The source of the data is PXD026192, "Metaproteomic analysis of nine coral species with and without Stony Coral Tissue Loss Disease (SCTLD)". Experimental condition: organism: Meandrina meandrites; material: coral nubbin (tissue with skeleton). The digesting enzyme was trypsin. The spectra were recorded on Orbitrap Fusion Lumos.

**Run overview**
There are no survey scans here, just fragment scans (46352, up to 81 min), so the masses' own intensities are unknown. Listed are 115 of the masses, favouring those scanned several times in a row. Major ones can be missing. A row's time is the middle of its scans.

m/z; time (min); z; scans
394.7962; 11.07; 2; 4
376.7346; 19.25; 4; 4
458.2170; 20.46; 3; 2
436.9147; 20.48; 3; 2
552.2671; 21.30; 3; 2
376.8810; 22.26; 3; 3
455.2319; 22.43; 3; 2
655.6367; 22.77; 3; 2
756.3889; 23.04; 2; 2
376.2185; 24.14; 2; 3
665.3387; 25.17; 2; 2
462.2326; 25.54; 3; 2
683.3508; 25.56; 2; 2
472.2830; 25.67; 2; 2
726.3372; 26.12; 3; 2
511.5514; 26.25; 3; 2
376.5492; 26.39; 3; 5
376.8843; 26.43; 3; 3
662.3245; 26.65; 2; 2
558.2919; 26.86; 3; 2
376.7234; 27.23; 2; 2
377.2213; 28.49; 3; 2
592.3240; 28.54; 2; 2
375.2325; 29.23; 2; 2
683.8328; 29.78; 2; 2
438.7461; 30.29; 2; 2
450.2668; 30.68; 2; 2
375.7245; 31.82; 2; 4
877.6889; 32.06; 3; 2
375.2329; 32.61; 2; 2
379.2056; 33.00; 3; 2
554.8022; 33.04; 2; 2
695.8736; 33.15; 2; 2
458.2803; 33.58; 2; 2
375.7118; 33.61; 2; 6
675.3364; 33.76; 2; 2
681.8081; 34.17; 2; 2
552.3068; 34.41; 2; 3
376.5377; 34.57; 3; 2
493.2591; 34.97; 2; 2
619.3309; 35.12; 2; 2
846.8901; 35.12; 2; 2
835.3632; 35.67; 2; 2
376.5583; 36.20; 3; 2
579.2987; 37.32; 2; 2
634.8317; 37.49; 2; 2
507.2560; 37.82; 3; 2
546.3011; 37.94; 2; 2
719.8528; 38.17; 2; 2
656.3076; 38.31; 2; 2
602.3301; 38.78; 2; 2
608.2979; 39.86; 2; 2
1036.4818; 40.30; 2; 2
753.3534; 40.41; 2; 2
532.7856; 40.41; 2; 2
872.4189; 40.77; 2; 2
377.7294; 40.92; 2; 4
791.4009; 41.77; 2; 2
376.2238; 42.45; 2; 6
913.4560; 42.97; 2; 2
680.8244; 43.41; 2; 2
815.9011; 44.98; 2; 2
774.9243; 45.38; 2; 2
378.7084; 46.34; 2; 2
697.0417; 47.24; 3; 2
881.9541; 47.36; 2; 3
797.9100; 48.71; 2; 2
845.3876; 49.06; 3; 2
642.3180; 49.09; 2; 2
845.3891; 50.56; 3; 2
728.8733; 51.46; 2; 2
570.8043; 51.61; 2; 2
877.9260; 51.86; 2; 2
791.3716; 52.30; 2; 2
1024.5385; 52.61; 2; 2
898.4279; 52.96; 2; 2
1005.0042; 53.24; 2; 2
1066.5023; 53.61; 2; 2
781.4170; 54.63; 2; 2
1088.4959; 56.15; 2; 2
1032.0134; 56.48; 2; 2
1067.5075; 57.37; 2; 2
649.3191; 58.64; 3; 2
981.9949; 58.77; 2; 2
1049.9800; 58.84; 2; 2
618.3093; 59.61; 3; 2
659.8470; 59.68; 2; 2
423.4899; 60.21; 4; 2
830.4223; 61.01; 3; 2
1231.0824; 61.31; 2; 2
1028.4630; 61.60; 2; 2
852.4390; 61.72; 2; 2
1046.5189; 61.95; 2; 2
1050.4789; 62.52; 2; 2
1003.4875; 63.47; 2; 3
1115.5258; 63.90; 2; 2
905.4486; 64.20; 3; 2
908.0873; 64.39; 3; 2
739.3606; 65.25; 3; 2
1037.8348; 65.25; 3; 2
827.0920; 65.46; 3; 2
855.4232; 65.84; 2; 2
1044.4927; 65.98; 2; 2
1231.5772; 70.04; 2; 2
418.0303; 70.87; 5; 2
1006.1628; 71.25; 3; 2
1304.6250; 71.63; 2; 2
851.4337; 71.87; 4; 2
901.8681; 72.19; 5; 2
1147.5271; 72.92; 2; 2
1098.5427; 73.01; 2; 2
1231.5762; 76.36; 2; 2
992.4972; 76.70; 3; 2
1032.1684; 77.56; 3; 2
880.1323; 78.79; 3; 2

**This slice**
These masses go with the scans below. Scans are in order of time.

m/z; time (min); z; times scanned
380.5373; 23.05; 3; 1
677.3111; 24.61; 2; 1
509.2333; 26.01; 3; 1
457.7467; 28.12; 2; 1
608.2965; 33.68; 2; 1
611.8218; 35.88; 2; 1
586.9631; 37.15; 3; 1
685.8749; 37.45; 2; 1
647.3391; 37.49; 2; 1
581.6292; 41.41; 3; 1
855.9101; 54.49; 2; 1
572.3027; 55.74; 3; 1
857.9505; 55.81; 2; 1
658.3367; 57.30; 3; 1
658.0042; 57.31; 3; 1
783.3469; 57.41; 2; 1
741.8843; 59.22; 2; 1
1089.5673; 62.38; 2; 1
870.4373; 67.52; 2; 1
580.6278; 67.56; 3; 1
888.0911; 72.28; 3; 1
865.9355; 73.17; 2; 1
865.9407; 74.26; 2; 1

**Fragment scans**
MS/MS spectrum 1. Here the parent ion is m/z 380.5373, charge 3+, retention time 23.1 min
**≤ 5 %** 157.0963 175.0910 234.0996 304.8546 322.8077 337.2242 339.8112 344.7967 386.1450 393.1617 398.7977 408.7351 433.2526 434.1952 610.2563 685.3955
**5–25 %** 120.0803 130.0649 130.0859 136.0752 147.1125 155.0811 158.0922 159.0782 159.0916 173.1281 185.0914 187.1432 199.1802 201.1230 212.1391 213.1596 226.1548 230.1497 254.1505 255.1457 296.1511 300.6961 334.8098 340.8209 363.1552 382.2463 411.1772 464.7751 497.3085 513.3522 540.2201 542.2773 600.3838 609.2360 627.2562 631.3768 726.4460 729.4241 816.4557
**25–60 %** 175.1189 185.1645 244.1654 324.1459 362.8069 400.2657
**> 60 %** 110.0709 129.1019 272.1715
ID: HWSESLKPR
Chance of being right: 99%
Ions assigned:
mz,ion
110.07,immonium H
158.09,y1-NH3+
159.09,immonium W
173.13,int(SL-CO)
175.12,y1+
201.12,int(SL)
226.15,int(KP)
255.15,y2-NH3+
272.17,y2+
296.15,a2+
300.70,y5++
324.15,b2+
393.16,b3-H2O+
400.27,y3+
408.74,y7++
411.18,b3+
513.35,y4+
540.22,b4+
600.38,y5+
609.24,b5-H2O+
627.26,b5+
729.42,y6+
816.46,y7+

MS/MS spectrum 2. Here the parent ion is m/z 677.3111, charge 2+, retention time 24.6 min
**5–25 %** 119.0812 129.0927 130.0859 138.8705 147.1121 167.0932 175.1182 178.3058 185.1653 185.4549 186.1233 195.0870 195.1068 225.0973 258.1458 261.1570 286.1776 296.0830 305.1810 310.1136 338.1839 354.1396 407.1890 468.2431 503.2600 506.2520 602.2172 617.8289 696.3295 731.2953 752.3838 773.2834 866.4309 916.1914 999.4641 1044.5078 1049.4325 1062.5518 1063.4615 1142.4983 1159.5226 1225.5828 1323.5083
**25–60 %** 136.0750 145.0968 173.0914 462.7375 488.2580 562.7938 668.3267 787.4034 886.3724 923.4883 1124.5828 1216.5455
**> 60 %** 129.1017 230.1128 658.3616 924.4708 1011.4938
ID: HGDYEGNLYGTK
Chance of being right: 99%
Ions assigned:
mz,ion
129.10,y1-H2O+
130.09,y1-NH3+
136.08,immonium Y
147.11,y1+
167.09,a2+
195.09,b2+
305.18,y3+
310.11,b3+
468.24,y4+
602.22,b5+
752.38,y7+
773.28,b7+
886.37,b8+
1044.51,y9+
1049.43,b9+
1142.50,y10-NH3+
1159.52,y10+
1216.55,y11+

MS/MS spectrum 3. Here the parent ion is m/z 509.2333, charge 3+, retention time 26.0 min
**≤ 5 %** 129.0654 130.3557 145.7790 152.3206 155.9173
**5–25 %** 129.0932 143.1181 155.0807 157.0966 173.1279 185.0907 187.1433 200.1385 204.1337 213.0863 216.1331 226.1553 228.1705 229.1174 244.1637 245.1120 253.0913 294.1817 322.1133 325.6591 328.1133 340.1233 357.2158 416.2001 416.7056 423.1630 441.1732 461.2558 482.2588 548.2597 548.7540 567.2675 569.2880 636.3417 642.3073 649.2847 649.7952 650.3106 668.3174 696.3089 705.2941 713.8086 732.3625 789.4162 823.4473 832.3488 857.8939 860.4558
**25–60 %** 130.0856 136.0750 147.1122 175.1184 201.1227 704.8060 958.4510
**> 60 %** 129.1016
ID: VESDHPEYSSTFK
Chance of being right: 99%
Ions assigned:
mz,ion
129.10,y1-H2O+
130.09,y1-NH3+
136.08,immonium Y
147.11,y1+
201.12,a2+
229.12,b2+
253.09,int(DH)
294.18,y2+
322.11,int(SDH-H2O)
340.12,int(SDH)
482.26,y4+
548.26,y9++
569.29,y5+
649.28,y11++
704.81,y12-H2O++
705.29,y12-NH3++
713.81,y12++
732.36,y6+
958.45,y8+

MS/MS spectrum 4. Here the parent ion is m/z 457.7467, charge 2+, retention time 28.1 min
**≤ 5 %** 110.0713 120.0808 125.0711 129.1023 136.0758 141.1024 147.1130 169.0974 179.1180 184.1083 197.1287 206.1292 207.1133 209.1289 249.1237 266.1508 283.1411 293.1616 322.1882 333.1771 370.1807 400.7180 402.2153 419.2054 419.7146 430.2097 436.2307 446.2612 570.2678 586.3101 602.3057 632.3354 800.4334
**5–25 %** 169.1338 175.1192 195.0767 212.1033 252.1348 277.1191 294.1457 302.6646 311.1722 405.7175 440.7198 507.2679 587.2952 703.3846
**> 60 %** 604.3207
ID: NPVPANFR
Chance of being right: 99%
Ions assigned:
mz,ion
120.08,immonium F
141.10,int(PA-CO)
169.10,int(PA)
169.13,int(PV-CO)
175.12,y1+
184.11,a2+
195.08,b2-NH3+
197.13,int(PV)
212.10,b2+
283.14,int(PAN)
293.16,b3-H2O+
294.15,b3-NH3+
302.66,y5++
311.17,b3+
322.19,y2+
419.21,y3-NH3+
430.21,int(PANF)
436.23,y3+
507.27,y4+
587.30,y5-NH3+
604.32,y5+
703.38,y6+

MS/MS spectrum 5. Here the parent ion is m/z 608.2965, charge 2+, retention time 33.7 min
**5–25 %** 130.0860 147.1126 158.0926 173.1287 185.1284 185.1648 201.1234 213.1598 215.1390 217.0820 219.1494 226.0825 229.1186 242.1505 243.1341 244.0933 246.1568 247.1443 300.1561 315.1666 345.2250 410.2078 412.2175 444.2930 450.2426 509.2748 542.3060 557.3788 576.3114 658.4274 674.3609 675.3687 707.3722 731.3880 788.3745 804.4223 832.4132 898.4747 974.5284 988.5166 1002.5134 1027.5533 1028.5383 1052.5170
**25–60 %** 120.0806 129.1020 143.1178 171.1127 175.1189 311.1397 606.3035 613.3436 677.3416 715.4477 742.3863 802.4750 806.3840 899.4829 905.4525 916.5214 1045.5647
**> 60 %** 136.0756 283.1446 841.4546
ID: YFVEAGAM(ox)GVR
Chance of being right: 99%
Ions assigned:
mz,ion
120.08,immonium F
136.08,immonium Y
158.09,y1-NH3+
175.12,y1+
283.14,a2+
311.14,b2+
410.21,b3+
542.31,y6-CH4SO+
606.30,y6+
613.34,y7-CH4SO+
677.34,y7+
742.39,y8-CH4SO+
788.37,y8-H2O+
806.38,y8+
841.45,y9-CH4SO+
905.45,y9+
988.52,y10-CH4SO+
1052.52,y10+
Probable second peptide in the scan: AVENSGTIVGIR, 2+, precursor 608.34. Ions: b2+ 171.11, b3+ 300.16, y3+ 345.23, y4+ 444.29, y5+ 557.38, y6+ 658.43, y7+ 715.45, y8+ 802.48, y9+ 916.52, y10+ 1045.56

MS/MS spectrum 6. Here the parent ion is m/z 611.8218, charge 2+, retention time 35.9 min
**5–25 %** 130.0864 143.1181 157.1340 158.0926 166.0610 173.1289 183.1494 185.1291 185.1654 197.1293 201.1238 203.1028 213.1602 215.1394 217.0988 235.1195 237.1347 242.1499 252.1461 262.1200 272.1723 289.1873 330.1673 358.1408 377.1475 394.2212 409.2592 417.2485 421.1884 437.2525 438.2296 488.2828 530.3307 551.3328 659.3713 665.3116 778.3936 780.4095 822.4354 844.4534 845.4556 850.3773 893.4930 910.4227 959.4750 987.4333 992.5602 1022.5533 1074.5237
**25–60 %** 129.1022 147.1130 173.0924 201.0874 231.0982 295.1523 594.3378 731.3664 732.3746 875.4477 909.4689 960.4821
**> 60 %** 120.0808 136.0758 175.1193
ID: AELSYELQAAK
Chance of being right: 99%
Ions assigned:
mz,ion
129.10,y1-H2O+
130.09,y1-NH3+
136.08,immonium Y
147.11,y1+
173.09,a2+
201.09,b2+
201.12,y2-NH3+
289.19,y3+
330.17,int(ELS)
417.25,y4+
530.33,y5+
659.37,y6+
822.44,y7+
909.47,y8+
1022.55,y9+

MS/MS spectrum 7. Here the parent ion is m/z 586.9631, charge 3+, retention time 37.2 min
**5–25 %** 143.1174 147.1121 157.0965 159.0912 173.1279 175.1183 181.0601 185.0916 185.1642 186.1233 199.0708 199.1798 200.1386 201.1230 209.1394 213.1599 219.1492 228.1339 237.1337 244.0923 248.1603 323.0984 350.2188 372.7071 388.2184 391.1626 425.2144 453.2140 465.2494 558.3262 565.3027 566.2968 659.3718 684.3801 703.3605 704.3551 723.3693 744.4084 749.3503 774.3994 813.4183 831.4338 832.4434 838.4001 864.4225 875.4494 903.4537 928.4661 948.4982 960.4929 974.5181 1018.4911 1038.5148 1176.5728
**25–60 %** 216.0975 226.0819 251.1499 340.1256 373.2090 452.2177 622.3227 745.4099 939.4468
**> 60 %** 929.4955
ID: ENNILHVTDTGIGM(ox)TK
Chance of being right: 99%
Ions assigned:
mz,ion
147.11,y1+
216.10,a2+
226.08,b2-H2O+
228.13,int(GIG)
244.09,b2+
248.16,y2+
340.13,b3-H2O+
350.22,int(LHV)
388.22,y4-CH4SO+
452.22,y4+
453.21,b4-H2O+
558.33,y6-CH4SO+
565.30,y5+
566.30,b5-H2O+
622.32,y6+
659.37,y7-CH4SO+
703.36,b6-H2O+
723.37,y7+
774.40,y8-CH4SO+
838.40,y8+
875.45,y9-CH4SO+
939.45,y9+
974.52,y10-CH4SO+
1018.49,b9-H2O+
1038.51,y10+
1176.57,b11-H2O+

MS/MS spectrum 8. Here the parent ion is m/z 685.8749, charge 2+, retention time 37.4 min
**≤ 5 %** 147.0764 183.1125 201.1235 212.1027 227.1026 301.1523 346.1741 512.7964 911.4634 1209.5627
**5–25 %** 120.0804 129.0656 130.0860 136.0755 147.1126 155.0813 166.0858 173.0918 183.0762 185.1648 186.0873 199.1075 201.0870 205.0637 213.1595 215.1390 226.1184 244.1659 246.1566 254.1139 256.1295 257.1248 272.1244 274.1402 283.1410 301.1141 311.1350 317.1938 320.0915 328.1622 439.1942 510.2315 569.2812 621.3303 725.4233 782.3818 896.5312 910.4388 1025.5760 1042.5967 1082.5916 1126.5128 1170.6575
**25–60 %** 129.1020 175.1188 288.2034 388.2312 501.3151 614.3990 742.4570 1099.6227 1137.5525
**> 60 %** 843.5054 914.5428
ID: EAAGQATQLIAAAR
Chance of being right: 99%
Ions assigned:
mz,ion
129.07,int(AG)
173.09,a2+
175.12,y1+
183.08,b2-H2O+
186.09,int(GQ)
201.09,b2+
246.16,y2+
254.11,b3-H2O+
257.12,int(AGQ)
272.12,b3+
283.14,int(QAT-H2O)
301.15,int(QAT)
311.14,b4-H2O+
317.19,y3+
328.16,int(AAGQ)
388.23,y4+
439.19,b5-H2O+
501.32,y5+
510.23,b6-H2O+
512.80,y10-H2O++
614.40,y6+
742.46,y7+
843.51,y8+
896.53,y9-H2O+
914.54,y9+
1025.58,y10-NH3+
1042.60,y10+
1082.59,y11-NH3+
1099.62,y11+
1170.66,y12+

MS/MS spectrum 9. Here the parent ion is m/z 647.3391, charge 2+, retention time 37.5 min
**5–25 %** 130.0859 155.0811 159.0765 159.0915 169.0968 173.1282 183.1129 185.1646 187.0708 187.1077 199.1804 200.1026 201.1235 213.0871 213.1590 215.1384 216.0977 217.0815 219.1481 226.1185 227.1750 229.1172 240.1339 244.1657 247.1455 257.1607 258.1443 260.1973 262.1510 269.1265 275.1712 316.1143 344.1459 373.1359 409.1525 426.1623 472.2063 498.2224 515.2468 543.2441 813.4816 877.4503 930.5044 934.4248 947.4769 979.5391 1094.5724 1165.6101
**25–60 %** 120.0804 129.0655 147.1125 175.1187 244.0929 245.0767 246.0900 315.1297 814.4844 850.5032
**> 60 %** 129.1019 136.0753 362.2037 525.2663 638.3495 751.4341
ID: AGADEVILYSQK
Chance of being right: 99%
Ions assigned:
mz,ion
129.07,b2+
129.10,y1-H2O+
130.09,y1-NH3+
136.08,immonium Y
147.11,y1+
159.08,int(AD-CO)
185.16,int(VI-CO)
187.07,int(AD)
199.18,int(IL-CO)
200.10,b3+
201.12,int(EV-CO)
213.16,int(VI)
216.10,int(SQ)
217.08,int(DE-CO)
227.18,int(IL)
229.12,int(EV)
244.09,int(GAD)
245.08,int(DE)
257.16,y2-H2O+
258.14,y2-NH3+
275.17,y2+
315.13,b4+
316.11,int(ADE)
344.15,int(DEV)
362.20,y3+
373.14,int(GADE)
426.16,b5-H2O+
515.25,a6+
525.27,y4+
543.24,b6+
638.35,y5+
751.43,y6+
850.50,y7+
979.54,y8+
1094.57,y9+
1165.61,y10+

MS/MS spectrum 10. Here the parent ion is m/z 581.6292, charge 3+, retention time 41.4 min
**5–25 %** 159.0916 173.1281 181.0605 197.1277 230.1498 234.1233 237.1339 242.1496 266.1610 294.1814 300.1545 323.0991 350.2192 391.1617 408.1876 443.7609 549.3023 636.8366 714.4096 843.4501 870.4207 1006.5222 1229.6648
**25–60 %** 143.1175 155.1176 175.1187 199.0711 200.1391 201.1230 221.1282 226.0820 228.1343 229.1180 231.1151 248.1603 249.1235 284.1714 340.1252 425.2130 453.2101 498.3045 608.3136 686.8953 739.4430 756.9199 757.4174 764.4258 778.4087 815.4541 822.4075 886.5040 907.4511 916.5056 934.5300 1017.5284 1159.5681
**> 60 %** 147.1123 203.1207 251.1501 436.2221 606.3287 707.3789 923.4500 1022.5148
Relative to scan 7, this peptide measures about 16.00 Da lighter. Recurring here: scan 7's y1+ and y2+. Moved by the same mass: scan 7's y4+ to 436.22, y5+ to 549.30, y6+ to 606.33, y7+ to 707.38, y8+ to 822.41.
ID: ENNILHVTDTGIGMTK
Chance of being right: 99%
Ions assigned:
mz,ion
147.11,y1+
226.08,b2-H2O+
228.13,int(GIG)
230.15,y2-H2O+
248.16,y2+
340.13,b3-H2O+
350.22,int(LHV)
436.22,y4+
453.21,b4-H2O+
549.30,y5+
606.33,y6+
636.84,y12++
707.38,y7+
822.41,y8+
923.45,y9+
1022.51,y10+
1159.57,y11+

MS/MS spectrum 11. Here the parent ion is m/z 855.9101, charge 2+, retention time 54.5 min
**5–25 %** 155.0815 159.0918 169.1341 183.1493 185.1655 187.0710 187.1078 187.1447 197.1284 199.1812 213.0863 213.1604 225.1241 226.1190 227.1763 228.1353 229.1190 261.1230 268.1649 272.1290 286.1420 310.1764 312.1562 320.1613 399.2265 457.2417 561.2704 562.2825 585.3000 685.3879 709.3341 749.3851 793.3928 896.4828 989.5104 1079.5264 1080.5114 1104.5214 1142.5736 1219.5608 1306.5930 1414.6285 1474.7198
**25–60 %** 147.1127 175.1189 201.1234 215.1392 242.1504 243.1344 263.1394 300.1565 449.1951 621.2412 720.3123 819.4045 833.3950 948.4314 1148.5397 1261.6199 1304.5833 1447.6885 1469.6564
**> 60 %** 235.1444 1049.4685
ID: LQYSDDGVTFQFYK
Chance of being right: 90%
Ions assigned:
mz,ion
147.11,y1+
225.12,b2-NH3+
242.15,b2+
310.18,y2+
457.24,y3+
585.30,y4+
989.51,y8+
1104.52,y9+
1219.56,y10+
1306.59,y11+
1469.66,y12+

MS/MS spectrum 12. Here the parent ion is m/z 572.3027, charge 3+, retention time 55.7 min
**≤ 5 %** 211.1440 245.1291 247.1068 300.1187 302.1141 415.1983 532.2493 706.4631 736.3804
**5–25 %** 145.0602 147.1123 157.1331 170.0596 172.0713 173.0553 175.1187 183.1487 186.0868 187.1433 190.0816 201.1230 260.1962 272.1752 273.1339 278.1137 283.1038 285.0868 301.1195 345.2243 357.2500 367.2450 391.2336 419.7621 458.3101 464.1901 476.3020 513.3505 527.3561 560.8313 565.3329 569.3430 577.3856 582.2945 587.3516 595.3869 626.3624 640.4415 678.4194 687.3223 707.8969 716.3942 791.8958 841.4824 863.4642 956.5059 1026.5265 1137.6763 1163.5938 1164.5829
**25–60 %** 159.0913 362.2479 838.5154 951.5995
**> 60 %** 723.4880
ID: DGQYNWLDPLRPIK
Chance of being right: 99%
Ions assigned:
mz,ion
145.06,a2+
147.11,y1+
159.09,immonium W
173.06,b2+
183.15,int(PL-CO)
186.09,int(GQ)
211.14,int(PL)
260.20,y2+
278.11,int(YN)
283.10,b3-H2O+
357.25,y3+
362.25,y6++
367.25,int(PLR)
415.20,int(WLD)
419.76,y7++
464.19,int(YNW)
476.30,y8++
513.35,y4+
560.83,y9-NH3++
569.34,y9++
577.39,int(PLRPI)
626.36,y10++
706.46,y6-NH3+
707.90,y11++
723.49,y6+
838.52,y7+
951.60,y8+
1137.68,y9+

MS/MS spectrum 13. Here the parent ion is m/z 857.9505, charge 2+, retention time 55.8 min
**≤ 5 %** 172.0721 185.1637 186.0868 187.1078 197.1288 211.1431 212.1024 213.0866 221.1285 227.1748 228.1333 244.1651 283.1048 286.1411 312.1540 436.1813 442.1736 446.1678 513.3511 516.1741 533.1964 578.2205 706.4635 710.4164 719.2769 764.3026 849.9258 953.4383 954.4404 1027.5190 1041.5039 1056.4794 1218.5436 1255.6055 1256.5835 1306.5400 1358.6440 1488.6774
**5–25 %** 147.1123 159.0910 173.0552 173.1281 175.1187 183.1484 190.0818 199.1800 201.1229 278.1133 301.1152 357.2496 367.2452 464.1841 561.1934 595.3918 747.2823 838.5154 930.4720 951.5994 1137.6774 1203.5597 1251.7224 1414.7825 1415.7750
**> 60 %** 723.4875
The same neutral mass as scan 12, in a different charge state and at about the same time. Shared peaks include that scan's b2+, y1+, y3+, y4+, y6+, y7+, y8+ and y9+.
ID: DGQYNWLDPLRPIK
Chance of being right: 99%
Ions assigned:
mz,ion
147.11,y1+
159.09,immonium W
173.06,b2+
183.15,int(PL-CO)
186.09,int(GQ)
211.14,int(PL)
213.09,int(DP)
278.11,int(YN)
283.10,b3-H2O+
301.12,b3+
357.25,y3+
367.25,int(PLR)
446.17,b4-H2O+
513.35,y4+
561.19,b5-NH3+
578.22,b5+
706.46,y6-NH3+
723.49,y6+
764.30,b6+
838.52,y7+
951.60,y8+
1137.68,y9+
1251.72,y10+
1358.64,b11+
1414.78,y11+
1415.78,y11+ isotope

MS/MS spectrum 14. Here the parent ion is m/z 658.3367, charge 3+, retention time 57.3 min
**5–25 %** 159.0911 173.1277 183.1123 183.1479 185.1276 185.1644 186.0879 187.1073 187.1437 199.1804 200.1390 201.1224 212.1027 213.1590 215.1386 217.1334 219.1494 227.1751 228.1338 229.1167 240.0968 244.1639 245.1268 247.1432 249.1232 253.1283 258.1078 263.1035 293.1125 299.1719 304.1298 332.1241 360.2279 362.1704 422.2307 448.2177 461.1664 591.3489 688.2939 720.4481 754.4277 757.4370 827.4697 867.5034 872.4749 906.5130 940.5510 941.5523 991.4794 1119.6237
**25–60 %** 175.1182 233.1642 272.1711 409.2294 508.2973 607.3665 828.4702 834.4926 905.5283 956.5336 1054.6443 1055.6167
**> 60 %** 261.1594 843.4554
ID: EGYEQVFDVANIVVHPR as its M+1 isotope
Chance of being right: 99%
Ions assigned:
mz,ion
175.12,y1+
272.17,y2+
299.17,int(ANI)
332.12,b3-H2O+
362.17,int(VFD)
409.23,y3+
461.17,b4-H2O+
508.30,y4+
607.37,y5+
688.29,b6-H2O+
720.45,y6+
834.49,y7+
905.53,y8+
1119.62,y10+

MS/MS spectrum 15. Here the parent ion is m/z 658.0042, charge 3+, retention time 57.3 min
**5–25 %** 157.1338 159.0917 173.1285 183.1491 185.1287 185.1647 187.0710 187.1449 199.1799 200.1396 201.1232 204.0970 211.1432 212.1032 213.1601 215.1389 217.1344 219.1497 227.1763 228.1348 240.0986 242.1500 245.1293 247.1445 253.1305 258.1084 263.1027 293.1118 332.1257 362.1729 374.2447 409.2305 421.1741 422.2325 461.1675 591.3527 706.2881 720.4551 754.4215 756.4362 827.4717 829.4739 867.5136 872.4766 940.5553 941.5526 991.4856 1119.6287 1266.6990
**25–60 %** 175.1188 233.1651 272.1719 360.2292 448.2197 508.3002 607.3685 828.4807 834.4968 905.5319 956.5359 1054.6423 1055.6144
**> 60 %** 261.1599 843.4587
ID: EGYEQVFDVANIVVHPR
Chance of being right: 99%
Ions assigned:
mz,ion
175.12,y1+
187.07,b2+
272.17,y2+
332.13,b3-H2O+
362.17,int(VFD)
409.23,y3+
421.17,int(YEQ)
461.17,b4-H2O+
508.30,y4+
607.37,y5+
720.46,y6+
834.50,y7+
905.53,y8+
1119.63,y10+
1266.70,y11+

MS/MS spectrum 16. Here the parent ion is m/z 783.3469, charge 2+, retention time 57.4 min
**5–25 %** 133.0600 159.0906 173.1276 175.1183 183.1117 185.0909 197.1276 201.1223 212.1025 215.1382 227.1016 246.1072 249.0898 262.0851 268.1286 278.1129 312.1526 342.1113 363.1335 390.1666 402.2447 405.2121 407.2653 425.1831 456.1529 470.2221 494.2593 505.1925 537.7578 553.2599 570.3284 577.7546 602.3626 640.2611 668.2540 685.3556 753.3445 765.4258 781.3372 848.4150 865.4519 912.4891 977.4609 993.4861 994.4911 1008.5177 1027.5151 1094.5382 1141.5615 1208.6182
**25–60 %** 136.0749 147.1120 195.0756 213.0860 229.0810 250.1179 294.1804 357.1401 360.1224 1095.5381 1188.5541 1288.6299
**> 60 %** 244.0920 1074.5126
ID: (ac)-STM(ox)NPEYDYLFK
Chance of being right: 99%
Ions assigned:
mz,ion
136.07,immonium Y
147.11,y1+
213.09,b2-H2O+
294.18,y2+
360.12,b3-H2O+
363.13,int(TM(ox)N)
390.17,int(PEY)
407.27,y3+
505.19,int(PEYD)
537.76,y8++
570.33,y4+
668.25,int(PEYDY)
685.36,y5+
781.34,int(PEYDYL)
848.42,y6+
977.46,y7+
1074.51,y8+
1188.55,y9+

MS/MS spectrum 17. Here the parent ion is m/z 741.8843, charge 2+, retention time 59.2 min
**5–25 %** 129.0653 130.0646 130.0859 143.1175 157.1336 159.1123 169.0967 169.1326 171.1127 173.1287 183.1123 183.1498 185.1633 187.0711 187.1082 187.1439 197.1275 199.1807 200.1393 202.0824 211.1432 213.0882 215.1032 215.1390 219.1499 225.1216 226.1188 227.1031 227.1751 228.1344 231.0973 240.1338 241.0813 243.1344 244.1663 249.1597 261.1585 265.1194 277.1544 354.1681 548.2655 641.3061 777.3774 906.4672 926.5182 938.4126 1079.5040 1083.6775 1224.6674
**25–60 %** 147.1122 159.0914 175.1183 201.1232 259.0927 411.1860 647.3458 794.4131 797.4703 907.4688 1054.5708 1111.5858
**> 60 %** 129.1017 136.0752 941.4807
ID: EELGLFFSVAQSR
Chance of being right: 99%
Ions assigned:
mz,ion
175.12,y1+
231.10,a2+
241.08,b2-H2O+
259.09,b2+
354.17,b3-H2O+
411.19,b4-H2O+
647.35,y6+
794.41,y7+
941.48,y8+
1054.57,y9+
1111.59,y10+
1224.67,y11+

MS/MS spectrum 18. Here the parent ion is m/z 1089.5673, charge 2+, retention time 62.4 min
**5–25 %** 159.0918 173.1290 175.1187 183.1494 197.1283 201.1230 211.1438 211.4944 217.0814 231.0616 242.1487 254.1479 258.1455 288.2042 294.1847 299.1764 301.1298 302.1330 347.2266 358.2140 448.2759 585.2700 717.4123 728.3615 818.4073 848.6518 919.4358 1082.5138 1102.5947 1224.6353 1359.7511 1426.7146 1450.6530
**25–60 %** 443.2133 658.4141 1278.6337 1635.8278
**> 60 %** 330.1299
ID: DDVIVPLFPVYTHQQMFK as its M+1 isotope
Chance of being right: 99%
Ions assigned:
mz,ion
183.15,int(PL-CO)
197.13,int(VP)
211.14,int(PL)
231.06,b2+
294.18,y2+
302.13,a3+
330.13,b3+
358.21,int(PLF)
443.21,b4+
818.41,y6+
919.44,y7+
1082.51,y8+
1278.63,y10+
1635.83,y13+

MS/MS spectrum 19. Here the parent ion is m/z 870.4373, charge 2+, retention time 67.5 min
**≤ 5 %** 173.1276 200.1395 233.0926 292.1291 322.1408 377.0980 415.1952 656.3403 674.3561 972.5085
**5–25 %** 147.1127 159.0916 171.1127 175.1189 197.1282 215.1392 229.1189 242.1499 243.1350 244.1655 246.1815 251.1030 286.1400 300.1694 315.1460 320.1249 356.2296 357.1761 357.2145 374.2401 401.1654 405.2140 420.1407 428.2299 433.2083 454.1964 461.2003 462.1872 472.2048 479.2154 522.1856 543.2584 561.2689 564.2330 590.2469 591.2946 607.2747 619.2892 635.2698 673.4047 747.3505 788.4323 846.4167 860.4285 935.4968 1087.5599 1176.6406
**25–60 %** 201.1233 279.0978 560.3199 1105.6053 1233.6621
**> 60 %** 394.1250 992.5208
ID: YDDIGAIGFDLWQVK
Chance of being right: 99%
Ions assigned:
mz,ion
147.11,y1+
159.09,immonium W
171.11,int(IG)
201.12,int(DI-CO)
229.12,int(DI)
242.15,int(IGA)
246.18,y2+
251.10,a2+
279.10,b2+
286.14,int(DIG)
300.17,int(LW)
315.15,int(WQ)
320.12,int(GFD)
356.23,y3-H2O+
357.18,int(DIGA)
357.21,y3-NH3+
374.24,y3+
394.13,b3+
401.17,int(DDIG)
415.20,int(DLW)
428.23,int(LWQ)
433.21,int(IGFD)
543.26,int(DLWQ)
560.32,y4+
564.23,b5+
607.27,a6+
635.27,b6+
673.40,y5+
788.43,y6+
935.50,y7+
992.52,y8+
1105.61,y9+
1176.64,y10+
1233.66,y11+

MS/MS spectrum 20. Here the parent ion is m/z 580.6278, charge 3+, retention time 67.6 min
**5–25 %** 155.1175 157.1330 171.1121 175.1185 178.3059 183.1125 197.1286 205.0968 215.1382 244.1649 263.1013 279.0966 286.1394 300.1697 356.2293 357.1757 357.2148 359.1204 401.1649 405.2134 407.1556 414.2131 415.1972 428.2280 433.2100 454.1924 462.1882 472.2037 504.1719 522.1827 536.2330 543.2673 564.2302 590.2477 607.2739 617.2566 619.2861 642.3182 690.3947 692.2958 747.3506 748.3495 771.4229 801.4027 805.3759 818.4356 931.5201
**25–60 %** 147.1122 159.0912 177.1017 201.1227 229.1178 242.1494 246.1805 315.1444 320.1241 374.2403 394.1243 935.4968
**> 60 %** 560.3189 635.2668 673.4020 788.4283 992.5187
The same neutral mass as scan 19, in a different charge state and at about the same time. Recurring here: scan 19's y1+, y2+, y3+, y4+, y5+, y6+, y7+ and y8+.
ID: YDDIGAIGFDLWQVK
Chance of being right: 99%
Ions assigned:
mz,ion
147.11,y1+
159.09,immonium W
171.11,int(IG)
177.10,int(GF-CO)
201.12,int(DI-CO)
205.10,int(GF)
229.12,int(DI)
242.15,int(IGA)
246.18,y2+
263.10,int(FD)
279.10,b2+
286.14,int(DIG)
300.17,int(LW)
315.14,int(WQ)
320.12,int(GFD)
356.23,y3-H2O+
357.18,int(DIGA)
357.21,y3-NH3+
374.24,y3+
394.12,b3+
401.16,int(DDIG)
414.21,int(WQV)
415.20,int(DLW)
428.23,int(LWQ)
433.21,int(IGFD)
536.23,a5+
560.32,y4+
564.23,b5+
607.27,a6+
617.26,b6-H2O+
635.27,b6+
673.40,y5+
748.35,b7+
788.43,y6+
805.38,b8+
935.50,y7+
992.52,y8+

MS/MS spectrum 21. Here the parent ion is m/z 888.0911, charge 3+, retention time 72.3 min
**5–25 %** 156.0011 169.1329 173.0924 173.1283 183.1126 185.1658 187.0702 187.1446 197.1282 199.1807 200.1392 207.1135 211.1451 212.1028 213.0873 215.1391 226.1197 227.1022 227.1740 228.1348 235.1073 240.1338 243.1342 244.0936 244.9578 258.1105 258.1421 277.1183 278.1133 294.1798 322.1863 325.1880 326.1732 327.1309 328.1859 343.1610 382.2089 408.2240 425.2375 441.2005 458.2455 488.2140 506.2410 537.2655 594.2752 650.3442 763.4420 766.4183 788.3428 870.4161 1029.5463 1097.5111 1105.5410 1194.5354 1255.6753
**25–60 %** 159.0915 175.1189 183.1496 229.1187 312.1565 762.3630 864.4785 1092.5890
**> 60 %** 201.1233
ID: no confident match

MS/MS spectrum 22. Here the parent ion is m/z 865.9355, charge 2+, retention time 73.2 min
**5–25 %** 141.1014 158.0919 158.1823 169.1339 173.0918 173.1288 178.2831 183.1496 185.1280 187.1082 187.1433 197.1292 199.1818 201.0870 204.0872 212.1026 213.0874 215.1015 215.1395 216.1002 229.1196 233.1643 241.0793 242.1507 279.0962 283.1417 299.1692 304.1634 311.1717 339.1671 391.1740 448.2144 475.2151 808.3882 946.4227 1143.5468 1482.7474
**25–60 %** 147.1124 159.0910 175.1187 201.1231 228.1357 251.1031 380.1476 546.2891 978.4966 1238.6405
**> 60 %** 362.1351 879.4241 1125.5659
ID: DYTLLFVAFDLEER
Chance of being right: 99%
Ions assigned:
mz,ion
158.09,y1-NH3+
175.12,y1+
187.14,int(TL-CO)
197.13,int(TL-H2O)
201.12,int(DL-CO)
215.14,int(TL)
229.12,int(DL)
251.10,a2+
279.10,b2+
304.16,y2+
362.14,b3-H2O+
380.15,b3+
475.22,b4-H2O+
546.29,y4+
808.39,y6+
879.42,y7+
978.50,y8+
1125.57,y9+
1238.64,y10+

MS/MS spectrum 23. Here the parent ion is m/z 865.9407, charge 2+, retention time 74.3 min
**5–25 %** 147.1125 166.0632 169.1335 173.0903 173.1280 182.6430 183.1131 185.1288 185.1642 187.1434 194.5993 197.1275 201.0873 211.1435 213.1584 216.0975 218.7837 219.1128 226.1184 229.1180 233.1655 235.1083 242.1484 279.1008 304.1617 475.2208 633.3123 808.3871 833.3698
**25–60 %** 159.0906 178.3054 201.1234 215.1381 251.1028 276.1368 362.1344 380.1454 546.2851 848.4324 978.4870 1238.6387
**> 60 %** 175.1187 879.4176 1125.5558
The same precursor as scan 22. The peaks in common include scan 22's y1+, y2+, y4+, y6+, y7+, y8+, y9+ and y10+.
ID: DYTLLFVAFDLEER
Chance of being right: 99%
Ions assigned:
mz,ion
175.12,y1+
187.14,int(TL-CO)
197.13,int(TL-H2O)
201.12,int(DL-CO)
215.14,int(TL)
219.11,int(AF)
229.12,int(DL)
251.10,a2+
279.10,b2+
304.16,y2+
362.13,b3-H2O+
380.15,b3+
475.22,b4-H2O+
546.29,y4+
808.39,y6+
879.42,y7+
978.49,y8+
1125.56,y9+
1238.64,y10+

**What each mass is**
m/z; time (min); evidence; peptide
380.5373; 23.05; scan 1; HWSESLKPR
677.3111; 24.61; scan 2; HGDYEGNLYGTK
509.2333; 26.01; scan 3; VESDHPEYSSTFK
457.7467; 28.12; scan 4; NPVPANFR
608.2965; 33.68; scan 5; YFVEAGAM(ox)GVR
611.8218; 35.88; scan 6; AELSYELQAAK
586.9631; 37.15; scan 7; ENNILHVTDTGIGM(ox)TK
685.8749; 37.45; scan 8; EAAGQATQLIAAAR
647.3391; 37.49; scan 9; AGADEVILYSQK
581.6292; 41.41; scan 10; ENNILHVTDTGIGMTK
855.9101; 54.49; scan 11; LQYSDDGVTFQFYK
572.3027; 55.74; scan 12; DGQYNWLDPLRPIK
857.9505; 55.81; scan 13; DGQYNWLDPLRPIK
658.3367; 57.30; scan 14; EGYEQVFDVANIVVHPR as its M+1 isotope
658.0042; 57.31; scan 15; EGYEQVFDVANIVVHPR
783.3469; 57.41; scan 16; (ac)-STM(ox)NPEYDYLFK
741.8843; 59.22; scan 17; EELGLFFSVAQSR
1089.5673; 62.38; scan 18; DDVIVPLFPVYTHQQMFK as its M+1 isotope
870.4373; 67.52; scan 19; YDDIGAIGFDLWQVK
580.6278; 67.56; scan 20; YDDIGAIGFDLWQVK
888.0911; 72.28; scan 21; unknown
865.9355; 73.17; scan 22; DYTLLFVAFDLEER
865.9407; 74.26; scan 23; DYTLLFVAFDLEER